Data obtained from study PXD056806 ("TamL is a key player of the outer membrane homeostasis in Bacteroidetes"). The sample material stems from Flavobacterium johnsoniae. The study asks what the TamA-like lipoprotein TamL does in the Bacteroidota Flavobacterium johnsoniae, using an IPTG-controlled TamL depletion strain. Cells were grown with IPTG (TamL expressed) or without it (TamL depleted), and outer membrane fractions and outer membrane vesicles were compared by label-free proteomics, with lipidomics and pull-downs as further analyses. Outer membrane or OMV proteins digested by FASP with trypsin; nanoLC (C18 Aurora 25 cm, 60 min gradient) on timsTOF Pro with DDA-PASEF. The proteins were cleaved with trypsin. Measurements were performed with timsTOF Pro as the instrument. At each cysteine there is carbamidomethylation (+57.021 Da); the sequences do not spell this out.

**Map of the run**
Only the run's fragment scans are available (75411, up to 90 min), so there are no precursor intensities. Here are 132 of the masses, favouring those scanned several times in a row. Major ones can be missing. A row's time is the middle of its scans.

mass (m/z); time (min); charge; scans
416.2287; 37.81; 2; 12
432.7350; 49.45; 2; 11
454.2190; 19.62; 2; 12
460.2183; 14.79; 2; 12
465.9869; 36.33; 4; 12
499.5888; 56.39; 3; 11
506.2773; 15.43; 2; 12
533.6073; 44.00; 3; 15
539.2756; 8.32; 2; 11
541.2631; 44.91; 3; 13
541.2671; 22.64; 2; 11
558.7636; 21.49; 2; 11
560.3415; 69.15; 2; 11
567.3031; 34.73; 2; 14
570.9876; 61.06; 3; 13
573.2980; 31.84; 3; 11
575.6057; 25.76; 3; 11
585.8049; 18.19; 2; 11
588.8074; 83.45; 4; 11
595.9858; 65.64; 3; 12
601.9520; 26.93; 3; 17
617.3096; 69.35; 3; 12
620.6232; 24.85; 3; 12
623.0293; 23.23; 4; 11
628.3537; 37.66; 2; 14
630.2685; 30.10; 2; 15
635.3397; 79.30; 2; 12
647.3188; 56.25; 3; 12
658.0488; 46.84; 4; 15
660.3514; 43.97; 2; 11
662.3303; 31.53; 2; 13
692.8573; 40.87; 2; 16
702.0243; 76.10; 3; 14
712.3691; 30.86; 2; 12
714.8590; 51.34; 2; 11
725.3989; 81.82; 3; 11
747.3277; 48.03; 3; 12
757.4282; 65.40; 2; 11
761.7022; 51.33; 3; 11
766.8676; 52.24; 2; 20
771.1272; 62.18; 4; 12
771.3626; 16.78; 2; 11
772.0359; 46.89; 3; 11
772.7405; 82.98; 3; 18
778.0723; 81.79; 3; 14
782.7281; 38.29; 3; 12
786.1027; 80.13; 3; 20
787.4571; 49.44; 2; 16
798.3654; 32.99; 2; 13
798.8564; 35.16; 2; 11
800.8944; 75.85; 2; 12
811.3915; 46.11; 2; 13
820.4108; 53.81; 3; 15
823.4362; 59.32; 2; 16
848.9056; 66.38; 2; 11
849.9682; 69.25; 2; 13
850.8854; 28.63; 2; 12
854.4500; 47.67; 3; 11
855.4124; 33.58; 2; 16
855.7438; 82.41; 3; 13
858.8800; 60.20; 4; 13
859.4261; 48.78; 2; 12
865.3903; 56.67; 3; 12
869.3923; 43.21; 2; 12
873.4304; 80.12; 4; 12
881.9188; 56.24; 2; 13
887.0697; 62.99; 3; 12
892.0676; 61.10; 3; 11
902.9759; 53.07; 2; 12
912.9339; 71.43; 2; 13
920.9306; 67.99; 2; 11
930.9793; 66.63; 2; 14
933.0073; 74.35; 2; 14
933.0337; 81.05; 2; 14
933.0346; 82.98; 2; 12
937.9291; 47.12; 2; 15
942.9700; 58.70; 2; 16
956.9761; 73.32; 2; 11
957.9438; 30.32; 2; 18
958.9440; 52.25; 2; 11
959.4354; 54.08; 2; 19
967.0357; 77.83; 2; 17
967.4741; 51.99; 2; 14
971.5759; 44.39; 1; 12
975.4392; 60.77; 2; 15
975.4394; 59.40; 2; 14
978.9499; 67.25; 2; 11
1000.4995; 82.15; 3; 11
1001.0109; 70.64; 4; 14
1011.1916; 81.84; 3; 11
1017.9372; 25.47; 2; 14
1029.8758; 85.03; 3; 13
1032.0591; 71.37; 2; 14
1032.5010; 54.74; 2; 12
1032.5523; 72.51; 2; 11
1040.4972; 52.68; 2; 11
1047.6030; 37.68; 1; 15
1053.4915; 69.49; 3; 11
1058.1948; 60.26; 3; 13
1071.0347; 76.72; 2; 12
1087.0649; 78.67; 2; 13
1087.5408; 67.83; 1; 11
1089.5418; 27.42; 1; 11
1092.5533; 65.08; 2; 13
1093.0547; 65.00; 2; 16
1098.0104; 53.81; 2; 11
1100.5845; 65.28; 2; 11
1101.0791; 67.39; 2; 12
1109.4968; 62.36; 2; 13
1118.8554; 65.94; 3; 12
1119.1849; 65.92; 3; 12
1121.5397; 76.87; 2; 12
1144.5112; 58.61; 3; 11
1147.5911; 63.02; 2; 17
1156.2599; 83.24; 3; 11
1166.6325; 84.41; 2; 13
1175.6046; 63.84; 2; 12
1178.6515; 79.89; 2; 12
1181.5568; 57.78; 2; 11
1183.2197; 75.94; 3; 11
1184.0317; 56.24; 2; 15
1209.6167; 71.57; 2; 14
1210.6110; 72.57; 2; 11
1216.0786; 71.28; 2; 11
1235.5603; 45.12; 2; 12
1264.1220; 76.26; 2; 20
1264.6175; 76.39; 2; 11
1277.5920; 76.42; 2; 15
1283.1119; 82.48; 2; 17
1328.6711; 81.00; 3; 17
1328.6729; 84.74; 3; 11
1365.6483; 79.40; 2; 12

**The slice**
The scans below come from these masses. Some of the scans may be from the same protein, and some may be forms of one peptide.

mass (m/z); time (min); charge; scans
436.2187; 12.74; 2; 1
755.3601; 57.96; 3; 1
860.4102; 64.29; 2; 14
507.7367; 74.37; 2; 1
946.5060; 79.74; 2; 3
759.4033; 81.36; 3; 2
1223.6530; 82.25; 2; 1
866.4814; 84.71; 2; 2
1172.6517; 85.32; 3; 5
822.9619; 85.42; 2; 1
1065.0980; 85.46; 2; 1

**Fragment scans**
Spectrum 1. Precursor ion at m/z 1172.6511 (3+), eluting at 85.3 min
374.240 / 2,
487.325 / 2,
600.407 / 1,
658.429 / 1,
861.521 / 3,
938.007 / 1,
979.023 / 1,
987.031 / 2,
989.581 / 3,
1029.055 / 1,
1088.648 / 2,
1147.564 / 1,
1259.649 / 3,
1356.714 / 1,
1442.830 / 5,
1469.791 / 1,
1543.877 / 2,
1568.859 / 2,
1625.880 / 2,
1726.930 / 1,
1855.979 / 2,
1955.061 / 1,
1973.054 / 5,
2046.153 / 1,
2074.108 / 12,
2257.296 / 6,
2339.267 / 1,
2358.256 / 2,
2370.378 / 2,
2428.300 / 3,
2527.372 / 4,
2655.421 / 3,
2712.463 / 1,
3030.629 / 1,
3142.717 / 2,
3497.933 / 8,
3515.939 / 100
Putative peptide: TADEKNTSLSVLPIVGTFVTPSVAVGAGFGLINIK
Match confidence: 90%
Alternative assignments: none
Identified fragments: 374.240 y3 | 487.325 y4 | 600.407 y5 | 861.521 y8 | 987.031 b19++ | 989.581 y10 | 1029.055 b20-NH3++ | 1088.648 y11 | 1259.649 b12 | 1356.714 b13 | 1442.830 y15 | 1469.791 b14 | 1543.877 y16 | 1568.859 b15 | 1625.880 b16 | 1726.930 b17 | 1855.979 b18-H2O | 1955.061 b19-H2O | 1973.054 b19 | 2074.108 b20 | 2257.296 y23 | 2339.267 b23-H2O | 2370.378 y24 | 2428.300 b24 | 2527.372 b25 | 2655.421 b27 | 2712.463 b28 | 3142.717 b32 | 3515.939 precursor

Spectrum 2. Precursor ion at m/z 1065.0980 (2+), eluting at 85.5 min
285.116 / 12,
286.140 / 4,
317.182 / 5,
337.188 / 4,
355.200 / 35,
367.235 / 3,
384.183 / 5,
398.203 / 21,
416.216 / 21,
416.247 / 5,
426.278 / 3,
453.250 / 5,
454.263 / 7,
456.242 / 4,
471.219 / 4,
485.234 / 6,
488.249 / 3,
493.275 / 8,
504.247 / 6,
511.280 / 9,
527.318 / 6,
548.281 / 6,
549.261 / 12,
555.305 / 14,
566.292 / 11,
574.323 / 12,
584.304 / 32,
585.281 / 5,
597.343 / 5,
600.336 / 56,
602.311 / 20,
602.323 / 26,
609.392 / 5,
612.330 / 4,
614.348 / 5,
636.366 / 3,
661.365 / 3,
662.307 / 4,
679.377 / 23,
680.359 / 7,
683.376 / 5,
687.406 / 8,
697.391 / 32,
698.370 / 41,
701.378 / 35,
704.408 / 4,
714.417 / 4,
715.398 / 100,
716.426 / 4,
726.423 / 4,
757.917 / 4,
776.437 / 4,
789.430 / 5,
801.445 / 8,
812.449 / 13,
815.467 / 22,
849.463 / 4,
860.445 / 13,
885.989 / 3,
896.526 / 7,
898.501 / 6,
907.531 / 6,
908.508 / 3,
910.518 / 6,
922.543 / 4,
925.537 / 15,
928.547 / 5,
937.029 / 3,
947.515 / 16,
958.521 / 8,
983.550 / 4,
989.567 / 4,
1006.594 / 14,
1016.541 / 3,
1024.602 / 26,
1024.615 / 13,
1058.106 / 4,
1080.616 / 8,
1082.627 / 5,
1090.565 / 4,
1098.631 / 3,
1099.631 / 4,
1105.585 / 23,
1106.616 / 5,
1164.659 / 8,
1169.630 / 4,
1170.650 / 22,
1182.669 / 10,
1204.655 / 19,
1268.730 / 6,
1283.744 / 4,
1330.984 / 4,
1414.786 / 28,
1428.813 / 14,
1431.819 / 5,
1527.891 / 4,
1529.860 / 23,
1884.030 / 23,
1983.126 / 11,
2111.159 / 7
Putative peptide: NTSLSVLPIVGTFVTPSVAVGA
Match confidence: 99%
Alternative assignments: none
Identified fragments: 285.116 b3-H2O | 286.140 internal-TPS | 317.182 y4 | 355.200 internal-PSVA | 367.235 internal-PIVG | 398.203 b4-H2O | 416.216 b4 | 416.247 y5 | 454.263 internal-PSVAV | 485.234 b5-H2O | 574.323 a6 | 584.304 b6-H2O | 585.281 b6-NH3 | 600.336 y7 | 602.311 b6 | 683.376 y8-H2O | 687.406 a7 | 697.391 b7-H2O | 698.370 b7-NH3 | 701.378 y8 | 715.398 b7 | 812.449 b8 | 907.531 b9-H2O | 908.508 b9-NH3 | 925.537 b9 | 947.515 y10 | 1006.594 b10-H2O | 1024.602 b10 | 1105.585 y12 | 1164.659 b12-H2O | 1182.669 b12 | 1204.655 y13 | 1414.786 y15 | 1428.813 b14 | 1527.891 y16 | 1529.860 b15 | 1884.030 b19 | 1983.126 b20

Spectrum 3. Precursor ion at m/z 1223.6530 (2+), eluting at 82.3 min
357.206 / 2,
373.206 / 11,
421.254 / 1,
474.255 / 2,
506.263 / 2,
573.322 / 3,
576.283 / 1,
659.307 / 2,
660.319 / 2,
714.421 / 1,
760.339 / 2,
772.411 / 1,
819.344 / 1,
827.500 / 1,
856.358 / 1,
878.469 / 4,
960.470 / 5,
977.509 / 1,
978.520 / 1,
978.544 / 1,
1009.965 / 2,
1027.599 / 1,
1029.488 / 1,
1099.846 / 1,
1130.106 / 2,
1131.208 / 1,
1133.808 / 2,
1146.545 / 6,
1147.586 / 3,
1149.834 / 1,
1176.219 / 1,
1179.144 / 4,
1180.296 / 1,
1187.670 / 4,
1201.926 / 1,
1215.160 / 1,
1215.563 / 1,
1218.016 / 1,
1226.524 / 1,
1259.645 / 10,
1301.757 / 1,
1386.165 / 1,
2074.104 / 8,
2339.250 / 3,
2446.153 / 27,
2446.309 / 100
Compared with scan 1, this peptide measures about 1069.64 Da lighter. The peaks in common include that scan's b12 and b20. Shifted by that mass: that scan's y23 to 1187.670 (y12 here).
Putative peptide: TADEKNTSLSVLPIVGTFVTPSVA
Match confidence: 90%
Alternative assignments: none
Identified fragments: 373.206 y4 | 474.255 y5 | 573.322 y6 | 659.307 b6 | 760.339 b7 | 878.469 y9 | 960.470 b9 | 978.520 b19-NH3++ | 1029.488 b10-H2O | 1146.545 b11 | 1179.144 b23++ | 1187.670 y12 | 1215.160 precursor-NH3++ | 1259.645 b12 | 2074.104 b20 | 2339.250 b23-H2O | 2446.309 precursor

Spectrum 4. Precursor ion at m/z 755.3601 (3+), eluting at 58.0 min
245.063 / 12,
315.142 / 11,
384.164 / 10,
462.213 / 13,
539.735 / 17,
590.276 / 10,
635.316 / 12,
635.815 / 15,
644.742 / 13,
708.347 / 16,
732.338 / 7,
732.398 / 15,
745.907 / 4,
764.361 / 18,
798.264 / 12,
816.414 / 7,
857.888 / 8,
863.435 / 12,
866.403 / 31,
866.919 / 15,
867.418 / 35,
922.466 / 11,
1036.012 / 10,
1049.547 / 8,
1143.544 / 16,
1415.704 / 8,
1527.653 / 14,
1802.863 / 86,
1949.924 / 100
Putative peptide: GAWFATSQFGYQQTKTADEK
Match confidence: 90%
Alternative assignments: none
Identified fragments: 315.142 b3 | 462.213 b4 | 708.347 y12++ | 857.888 y15-NH3++ | 866.403 y15++ | 1415.704 y12 | 1802.863 b16 | 1949.924 y17

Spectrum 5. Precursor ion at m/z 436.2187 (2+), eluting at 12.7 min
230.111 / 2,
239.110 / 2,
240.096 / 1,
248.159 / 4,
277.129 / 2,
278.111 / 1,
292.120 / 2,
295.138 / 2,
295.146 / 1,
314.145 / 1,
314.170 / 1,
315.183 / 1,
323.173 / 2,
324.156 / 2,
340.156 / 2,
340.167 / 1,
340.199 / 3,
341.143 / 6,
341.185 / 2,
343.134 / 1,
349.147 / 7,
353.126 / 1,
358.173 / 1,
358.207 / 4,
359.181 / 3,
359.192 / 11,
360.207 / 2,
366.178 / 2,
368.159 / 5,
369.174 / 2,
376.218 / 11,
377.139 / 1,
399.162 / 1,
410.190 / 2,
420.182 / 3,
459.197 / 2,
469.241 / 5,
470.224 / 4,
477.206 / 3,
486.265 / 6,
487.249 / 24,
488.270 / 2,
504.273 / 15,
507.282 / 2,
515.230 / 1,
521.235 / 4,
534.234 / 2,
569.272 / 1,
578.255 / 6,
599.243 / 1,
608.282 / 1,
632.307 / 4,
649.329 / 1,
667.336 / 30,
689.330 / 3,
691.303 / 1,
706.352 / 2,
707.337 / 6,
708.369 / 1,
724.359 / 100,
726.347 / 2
Putative peptide: FGYQQTK
Match confidence: 99%
Alternative assignments: none
Identified fragments: 230.111 internal-QT | 248.159 y2 | 340.167 a3 | 349.147 internal-GYQ | 358.207 y3-H2O | 359.192 y3-NH3 | 368.159 b3 | 376.218 y3 | 420.182 internal-YQQ | 477.206 internal-GYQQ | 486.265 y4-H2O | 487.249 y4-NH3 | 504.273 y4 | 521.235 internal-YQQT | 649.329 y5-H2O | 667.336 y5 | 706.352 y6-H2O | 707.337 y6-NH3 | 724.359 y6

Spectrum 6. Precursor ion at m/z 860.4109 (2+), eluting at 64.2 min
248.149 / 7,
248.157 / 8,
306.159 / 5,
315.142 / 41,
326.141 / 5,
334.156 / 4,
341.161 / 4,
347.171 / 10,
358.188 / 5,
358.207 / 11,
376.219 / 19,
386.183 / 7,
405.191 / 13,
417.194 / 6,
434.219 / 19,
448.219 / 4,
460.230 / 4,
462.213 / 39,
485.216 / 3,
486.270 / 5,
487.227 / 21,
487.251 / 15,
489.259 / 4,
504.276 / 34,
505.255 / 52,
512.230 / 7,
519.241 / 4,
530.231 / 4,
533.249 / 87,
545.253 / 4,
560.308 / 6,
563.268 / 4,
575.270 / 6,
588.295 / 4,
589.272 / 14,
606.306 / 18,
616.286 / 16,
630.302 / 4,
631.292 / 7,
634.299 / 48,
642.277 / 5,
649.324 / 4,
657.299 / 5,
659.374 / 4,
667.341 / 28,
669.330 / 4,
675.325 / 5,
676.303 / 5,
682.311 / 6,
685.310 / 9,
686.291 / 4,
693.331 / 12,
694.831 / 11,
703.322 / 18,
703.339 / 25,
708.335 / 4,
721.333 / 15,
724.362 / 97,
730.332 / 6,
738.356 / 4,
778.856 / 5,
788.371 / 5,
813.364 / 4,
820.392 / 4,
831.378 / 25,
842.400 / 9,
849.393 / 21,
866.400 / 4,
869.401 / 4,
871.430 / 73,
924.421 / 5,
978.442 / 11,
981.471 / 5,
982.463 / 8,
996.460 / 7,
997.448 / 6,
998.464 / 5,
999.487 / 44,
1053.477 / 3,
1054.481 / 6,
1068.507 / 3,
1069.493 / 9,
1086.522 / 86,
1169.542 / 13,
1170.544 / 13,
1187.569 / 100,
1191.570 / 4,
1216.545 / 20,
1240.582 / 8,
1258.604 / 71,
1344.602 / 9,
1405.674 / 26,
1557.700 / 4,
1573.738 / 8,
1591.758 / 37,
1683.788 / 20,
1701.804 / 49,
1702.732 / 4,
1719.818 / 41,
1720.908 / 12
Against scan 4, this peptide measures about 544.25 Da lighter. The peaks in common include that scan's b3 and b4. Moved by the same mass: that scan's y17 to 1405.674 (y12 here).
Putative peptide: GAWFATSQFGYQQTK
Match confidence: 99%
Alternative assignments: none
Identified fragments: 248.157 y2 | 306.159 internal-WF-CO | 315.142 b3 | 334.156 internal-WF | 358.207 y3-H2O | 376.219 y3 | 405.191 internal-AWF | 434.219 a4 | 462.213 b4 | 486.270 y4-H2O | 487.251 y4-NH3 | 504.276 y4 | 505.255 a5 | 533.249 b5 | 606.306 a6 | 616.286 b6-H2O | 634.299 b6 | 649.324 y5-H2O | 667.341 y5 | 693.331 a7 | 694.831 y12-NH3++ | 703.322 b7-H2O | 703.339 y12++ | 721.333 b7 | 724.362 y6 | 831.378 b8-H2O | 849.393 b8 | 871.430 y7 | 978.442 b9-H2O | 981.471 y8-H2O | 982.463 y8-NH3 | 996.460 b9 | 999.487 y8 | 1053.477 b10 | 1068.507 y9-H2O | 1069.493 y9-NH3 | 1086.522 y9 | 1170.544 y10-NH3 | 1187.569 y10 | 1216.545 b11 | 1240.582 y11-H2O | 1258.604 y11 | 1344.602 b12 | 1405.674 y12 | 1591.758 y13 | 1719.818 precursor

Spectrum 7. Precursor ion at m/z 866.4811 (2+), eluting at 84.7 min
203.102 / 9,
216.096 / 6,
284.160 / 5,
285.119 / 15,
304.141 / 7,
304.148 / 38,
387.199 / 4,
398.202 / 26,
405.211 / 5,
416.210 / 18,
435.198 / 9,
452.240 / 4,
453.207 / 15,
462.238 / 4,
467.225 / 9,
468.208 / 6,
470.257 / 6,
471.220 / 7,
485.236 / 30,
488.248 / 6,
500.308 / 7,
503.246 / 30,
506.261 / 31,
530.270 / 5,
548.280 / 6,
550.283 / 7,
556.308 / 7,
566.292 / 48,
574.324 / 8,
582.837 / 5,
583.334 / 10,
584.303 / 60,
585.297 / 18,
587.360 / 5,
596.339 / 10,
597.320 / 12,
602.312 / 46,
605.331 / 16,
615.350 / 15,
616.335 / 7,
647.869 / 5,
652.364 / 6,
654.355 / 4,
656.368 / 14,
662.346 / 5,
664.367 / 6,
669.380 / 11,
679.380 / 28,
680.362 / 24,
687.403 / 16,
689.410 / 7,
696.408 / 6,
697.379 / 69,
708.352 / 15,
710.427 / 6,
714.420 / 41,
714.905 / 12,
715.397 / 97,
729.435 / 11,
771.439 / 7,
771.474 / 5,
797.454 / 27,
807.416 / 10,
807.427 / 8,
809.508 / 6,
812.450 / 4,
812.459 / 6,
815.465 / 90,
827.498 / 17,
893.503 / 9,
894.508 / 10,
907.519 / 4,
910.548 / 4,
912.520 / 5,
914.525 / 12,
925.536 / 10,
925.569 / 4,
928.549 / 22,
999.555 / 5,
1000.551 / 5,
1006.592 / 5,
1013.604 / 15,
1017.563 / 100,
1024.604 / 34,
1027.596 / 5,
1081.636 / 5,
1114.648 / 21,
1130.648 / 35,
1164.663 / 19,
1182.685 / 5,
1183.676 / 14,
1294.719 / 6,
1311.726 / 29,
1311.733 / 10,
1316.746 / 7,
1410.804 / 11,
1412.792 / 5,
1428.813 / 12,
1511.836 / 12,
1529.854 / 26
Compared with scan 2, the neutral mass is about 397.23 Da lighter. Recurring here: that scan's b6, b7, b8, b9, b10, b12, b14 and b15. Shifted by that mass: scan 2's y7 to 203.102 (y2 here), y8 to 304.148 (y3 here), y10 to 550.283 (y5 here), y12 to 708.352 (y7 here), y13 to 807.427 (y8 here).
Putative peptide: NTSLSVLPIVGTFVTPS
Match confidence: 99%
Alternative assignments: none
Identified fragments: 203.102 y2 | 216.096 b2 | 285.119 b3-H2O | 304.148 y3 | 398.202 b4-H2O | 405.211 internal-VGTF | 416.210 b4 | 485.236 b5-H2O | 503.246 b5 | 550.283 y5 | 584.303 b6-H2O | 585.297 b6-NH3 | 602.312 b6 | 615.350 internal-PIVGTF | 687.403 a7 | 697.379 b7-H2O | 708.352 y7 | 715.397 b7 | 807.427 y8 | 812.450 b8 | 907.519 b9-H2O | 925.536 b9 | 999.555 y10-H2O | 1000.551 y10-H2O M+1 | 1006.592 b10-H2O | 1017.563 y10 | 1024.604 b10 | 1081.636 b11 | 1130.648 y11 | 1164.663 b12-H2O | 1182.685 b12 | 1311.733 b13-H2O | 1316.746 y13 | 1410.804 b14-H2O | 1428.813 b14 | 1511.836 b15-H2O | 1529.854 b15

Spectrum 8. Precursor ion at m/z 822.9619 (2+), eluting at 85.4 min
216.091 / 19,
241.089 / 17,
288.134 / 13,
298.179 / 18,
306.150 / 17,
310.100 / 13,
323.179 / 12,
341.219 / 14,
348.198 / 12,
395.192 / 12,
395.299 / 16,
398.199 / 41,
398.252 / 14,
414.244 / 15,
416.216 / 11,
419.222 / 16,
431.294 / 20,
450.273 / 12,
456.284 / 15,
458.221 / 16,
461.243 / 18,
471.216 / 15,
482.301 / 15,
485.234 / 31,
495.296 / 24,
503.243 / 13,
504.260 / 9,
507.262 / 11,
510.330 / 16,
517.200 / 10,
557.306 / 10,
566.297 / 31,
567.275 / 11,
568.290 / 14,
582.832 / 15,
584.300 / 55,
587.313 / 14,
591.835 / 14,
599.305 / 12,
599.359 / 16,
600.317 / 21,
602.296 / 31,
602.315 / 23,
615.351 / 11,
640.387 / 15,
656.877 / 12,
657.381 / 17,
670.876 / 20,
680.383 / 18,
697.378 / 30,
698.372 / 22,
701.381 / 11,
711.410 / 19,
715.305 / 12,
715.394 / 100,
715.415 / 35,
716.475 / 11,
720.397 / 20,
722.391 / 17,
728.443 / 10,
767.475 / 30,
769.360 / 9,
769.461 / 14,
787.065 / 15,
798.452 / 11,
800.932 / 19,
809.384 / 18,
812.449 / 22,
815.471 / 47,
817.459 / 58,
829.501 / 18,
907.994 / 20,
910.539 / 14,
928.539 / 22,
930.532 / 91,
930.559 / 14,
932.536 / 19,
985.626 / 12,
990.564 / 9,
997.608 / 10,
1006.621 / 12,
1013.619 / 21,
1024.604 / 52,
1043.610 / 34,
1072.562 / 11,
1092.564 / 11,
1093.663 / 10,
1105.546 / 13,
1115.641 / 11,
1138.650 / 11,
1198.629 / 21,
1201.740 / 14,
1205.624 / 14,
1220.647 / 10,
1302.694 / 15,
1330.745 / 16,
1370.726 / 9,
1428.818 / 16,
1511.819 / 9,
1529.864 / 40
Compared with scan 7, this peptide measures about 87.04 Da lighter. The peaks in common include that scan's b4, b5, b6, b7, b8, b10, b14 and b15. Moved by the same mass: that scan's y8 to 720.397 (y7 here), y10 to 930.532 (y9 here), y11 to 1043.610 (y10 here).
Putative peptide: NTSLSVLPIVGTFVTP
Match confidence: 99%
Alternative assignments: none
Identified fragments: 298.179 y3-H2O | 398.199 b4-H2O | 416.216 b4 | 485.234 b5-H2O | 503.243 b5 | 584.300 b6-H2O | 602.315 b6 | 615.351 internal-PIVGTF | 697.378 b7-H2O | 698.372 b7-NH3 | 715.394 b7 | 720.397 y7 | 812.449 b8 | 815.471 y8-H2O | 930.532 y9 | 1024.604 b10 | 1043.610 y10 | 1428.818 b14 | 1511.819 b15-H2O | 1529.864 b15

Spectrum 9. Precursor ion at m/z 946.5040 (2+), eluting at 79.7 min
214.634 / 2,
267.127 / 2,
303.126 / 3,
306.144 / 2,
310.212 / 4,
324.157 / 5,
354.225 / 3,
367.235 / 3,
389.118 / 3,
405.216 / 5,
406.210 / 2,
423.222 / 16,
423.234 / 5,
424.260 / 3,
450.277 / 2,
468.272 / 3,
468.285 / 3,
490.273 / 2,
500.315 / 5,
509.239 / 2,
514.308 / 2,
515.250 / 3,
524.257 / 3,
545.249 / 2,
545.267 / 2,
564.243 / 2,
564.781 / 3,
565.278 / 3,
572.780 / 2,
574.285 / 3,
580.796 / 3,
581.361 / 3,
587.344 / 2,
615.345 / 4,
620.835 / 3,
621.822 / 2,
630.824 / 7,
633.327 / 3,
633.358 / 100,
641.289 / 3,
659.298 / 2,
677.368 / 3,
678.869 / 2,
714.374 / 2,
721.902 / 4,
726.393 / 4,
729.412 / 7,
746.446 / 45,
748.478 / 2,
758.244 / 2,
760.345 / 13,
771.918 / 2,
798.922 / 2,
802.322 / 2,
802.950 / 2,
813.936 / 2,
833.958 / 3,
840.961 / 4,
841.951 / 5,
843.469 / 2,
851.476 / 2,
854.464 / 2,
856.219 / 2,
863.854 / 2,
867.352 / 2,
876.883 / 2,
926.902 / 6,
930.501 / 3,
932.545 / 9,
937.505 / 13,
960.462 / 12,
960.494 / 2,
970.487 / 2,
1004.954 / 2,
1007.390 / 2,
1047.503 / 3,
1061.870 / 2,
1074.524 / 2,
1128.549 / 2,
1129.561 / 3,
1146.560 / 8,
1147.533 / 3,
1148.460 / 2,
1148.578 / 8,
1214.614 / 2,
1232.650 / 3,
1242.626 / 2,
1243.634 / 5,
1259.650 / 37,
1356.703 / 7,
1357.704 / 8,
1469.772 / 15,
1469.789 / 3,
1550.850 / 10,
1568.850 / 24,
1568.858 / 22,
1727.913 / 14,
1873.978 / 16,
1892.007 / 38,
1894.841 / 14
Against scan 3, this peptide measures about 554.30 Da lighter. The peaks in common include that scan's b6, b7, b9, b11 and b12. Shifted by that mass: scan 3's y12 to 633.358 (y6 here).
Putative peptide: TADEKNTSLSVLPIVGTF
Match confidence: 99%
Alternative assignments: none
Identified fragments: 306.144 y3-H2O | 310.212 internal-VLP | 324.157 y3 | 367.235 internal-PIVG | 405.216 y4-H2O | 423.222 y4 | 468.285 internal-PIVGT | 515.250 b10-H2O++ | 524.257 b10++ | 545.249 b5 | 564.781 b11-H2O++ | 565.278 b11-NH3++ | 615.345 y6-H2O | 621.822 b12-NH3++ | 633.358 y6 | 641.289 b6-H2O | 659.298 b6 | 726.393 b14-H2O++ | 729.412 y14-H2O++ | 746.446 y7 | 760.345 b7 | 802.950 y15++ | 932.545 y9 | 937.505 precursor-H2O++ | 960.462 b9 | 1047.503 b10 | 1128.549 b11-H2O | 1129.561 b11-H2O M+1 | 1146.560 b11 | 1242.626 b12-NH3 | 1259.650 b12 | 1356.703 b13 | 1357.704 b13 M+1 | 1469.789 b14 | 1550.850 b15-H2O | 1568.850 b15 | 1892.007 precursor

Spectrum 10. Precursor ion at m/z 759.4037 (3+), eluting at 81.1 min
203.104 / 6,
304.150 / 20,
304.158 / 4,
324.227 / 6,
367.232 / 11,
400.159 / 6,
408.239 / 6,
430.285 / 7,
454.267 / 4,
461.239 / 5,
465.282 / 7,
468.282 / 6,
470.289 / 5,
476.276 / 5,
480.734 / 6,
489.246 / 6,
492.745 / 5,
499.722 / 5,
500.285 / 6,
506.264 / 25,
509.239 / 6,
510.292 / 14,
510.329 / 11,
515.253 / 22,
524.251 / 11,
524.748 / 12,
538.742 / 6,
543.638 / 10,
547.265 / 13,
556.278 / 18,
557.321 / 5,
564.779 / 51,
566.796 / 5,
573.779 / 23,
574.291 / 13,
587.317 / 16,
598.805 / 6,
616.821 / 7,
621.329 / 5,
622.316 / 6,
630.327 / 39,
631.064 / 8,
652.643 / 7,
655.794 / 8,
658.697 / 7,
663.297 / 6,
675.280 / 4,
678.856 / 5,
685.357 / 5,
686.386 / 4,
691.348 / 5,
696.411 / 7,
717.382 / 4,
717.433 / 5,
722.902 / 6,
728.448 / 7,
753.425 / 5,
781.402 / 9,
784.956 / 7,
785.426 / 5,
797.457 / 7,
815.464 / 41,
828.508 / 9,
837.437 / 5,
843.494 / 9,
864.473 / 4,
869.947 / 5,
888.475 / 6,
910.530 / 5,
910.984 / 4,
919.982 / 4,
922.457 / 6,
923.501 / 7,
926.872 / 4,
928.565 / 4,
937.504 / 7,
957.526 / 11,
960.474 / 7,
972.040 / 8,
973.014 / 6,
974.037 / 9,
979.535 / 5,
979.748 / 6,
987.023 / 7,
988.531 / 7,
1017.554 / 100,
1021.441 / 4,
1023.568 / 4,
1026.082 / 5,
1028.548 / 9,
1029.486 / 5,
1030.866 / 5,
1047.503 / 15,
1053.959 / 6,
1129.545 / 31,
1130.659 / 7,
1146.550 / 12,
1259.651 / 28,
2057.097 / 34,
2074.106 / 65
Relative to scan 3, this peptide measures about 170.10 Da lighter. The peaks in common include that scan's b9, b11, b12 and b20. Moved by the same mass: that scan's y4 to 203.104 (y2 here), y5 to 304.150 (y3 here), y12 to 1017.554 (y10 here).
Putative peptide: TADEKNTSLSVLPIVGTFVTPS
Match confidence: 90%
Alternative assignments: none
Identified fragments: 203.104 y2 | 304.150 y3 | 324.227 internal-LPI | 367.232 internal-PIVG | 468.282 internal-PIVGT | 480.734 b9++ | 515.253 b10-H2O++ | 524.251 b10++ | 524.748 b10++ M+1 | 564.779 b11-H2O++ | 573.779 b11++ | 621.329 b12-H2O++ | 630.327 b12++ | 678.856 b13++ | 937.504 b18++ | 960.474 b9 | 987.023 b19++ | 1017.554 y10 | 1028.548 b20-H2O++ | 1029.486 b10-H2O | 1047.503 b10 | 1129.545 b11-NH3 | 1130.659 y11 | 1146.550 b11 | 1259.651 b12 | 2057.097 b20-NH3 | 2074.106 b20

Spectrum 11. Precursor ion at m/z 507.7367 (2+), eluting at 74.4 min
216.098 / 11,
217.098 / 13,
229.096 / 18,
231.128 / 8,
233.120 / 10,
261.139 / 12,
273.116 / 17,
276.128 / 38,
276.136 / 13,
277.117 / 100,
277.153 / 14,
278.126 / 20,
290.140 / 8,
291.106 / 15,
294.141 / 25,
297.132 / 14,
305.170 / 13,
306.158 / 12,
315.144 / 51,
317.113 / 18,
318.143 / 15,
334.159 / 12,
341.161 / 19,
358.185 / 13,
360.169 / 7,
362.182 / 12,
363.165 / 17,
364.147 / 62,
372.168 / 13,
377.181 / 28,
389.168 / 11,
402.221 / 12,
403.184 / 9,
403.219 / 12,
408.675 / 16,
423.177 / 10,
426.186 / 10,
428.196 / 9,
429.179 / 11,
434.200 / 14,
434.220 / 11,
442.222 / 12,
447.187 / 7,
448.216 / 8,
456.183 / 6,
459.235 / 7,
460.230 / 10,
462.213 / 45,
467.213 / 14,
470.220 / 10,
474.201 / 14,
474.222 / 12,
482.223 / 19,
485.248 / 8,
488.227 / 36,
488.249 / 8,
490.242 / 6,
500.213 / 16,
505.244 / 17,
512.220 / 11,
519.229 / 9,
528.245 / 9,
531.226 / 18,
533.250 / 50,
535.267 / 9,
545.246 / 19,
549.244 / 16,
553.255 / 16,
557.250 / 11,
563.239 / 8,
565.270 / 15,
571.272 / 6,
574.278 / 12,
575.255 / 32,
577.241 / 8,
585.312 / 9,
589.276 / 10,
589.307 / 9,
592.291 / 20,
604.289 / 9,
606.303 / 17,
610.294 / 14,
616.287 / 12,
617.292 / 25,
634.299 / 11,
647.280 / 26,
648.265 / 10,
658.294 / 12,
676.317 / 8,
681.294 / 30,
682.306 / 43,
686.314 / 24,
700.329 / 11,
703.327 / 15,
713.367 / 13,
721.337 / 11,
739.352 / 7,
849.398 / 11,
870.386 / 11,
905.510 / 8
Against scan 6, the neutral mass is about 705.35 Da lighter. The peaks in common include scan 6's b3, b4, b5, b6, b7 and b8. Moved by the same mass: scan 6's y8 to 294.141 (y2 here), y10 to 482.223 (y4 here), y11 to 553.255 (y5 here), y12 to 700.329 (y6 here).
Putative peptide: GAWFATSQF
Match confidence: 99%
Alternative assignments: none
Identified fragments: 276.136 y2-H2O | 277.117 y2-NH3 | 294.141 y2 | 297.132 b3-H2O | 315.144 b3 | 363.165 y3-H2O | 364.147 y3-NH3 | 434.220 a4 | 462.213 b4 | 482.223 y4 | 533.250 b5 | 553.255 y5 | 606.303 a6 | 616.287 b6-H2O | 634.299 b6 | 700.329 y6 | 703.327 b7-H2O | 721.337 b7 | 849.398 b8

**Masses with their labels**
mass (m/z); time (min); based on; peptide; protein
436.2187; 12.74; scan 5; FGYQQTK; Uncharacterized protein (A5FEB7)
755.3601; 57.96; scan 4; GAWFATSQFGYQQTKTADEK; Uncharacterized protein (A5FEB7)
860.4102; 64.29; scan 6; GAWFATSQFGYQQTK; Uncharacterized protein (A5FEB7)
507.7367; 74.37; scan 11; GAWFATSQF; Uncharacterized protein (A5FEB7)
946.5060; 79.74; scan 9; TADEKNTSLSVLPIVGTF; Uncharacterized protein (A5FEB7)
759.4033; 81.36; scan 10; TADEKNTSLSVLPIVGTFVTPS; Uncharacterized protein (A5FEB7)
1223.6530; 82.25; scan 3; TADEKNTSLSVLPIVGTFVTPSVA; Uncharacterized protein (A5FEB7)
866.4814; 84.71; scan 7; NTSLSVLPIVGTFVTPS; Uncharacterized protein (A5FEB7)
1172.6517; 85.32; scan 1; TADEKNTSLSVLPIVGTFVTPSVAVGAGFGLINIK; Uncharacterized protein (A5FEB7)
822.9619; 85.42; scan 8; NTSLSVLPIVGTFVTP; Uncharacterized protein (A5FEB7)
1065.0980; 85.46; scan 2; NTSLSVLPIVGTFVTPSVAVGA; Uncharacterized protein (A5FEB7)

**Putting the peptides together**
- Scans 1, 2, 3, 4, 5, 6, 7, 8, 9, 10 and 11: 11 peptides of Uncharacterized protein (Fjoh_3442, A5FEB7). These scans cover residues 28-77 of its 212 residues.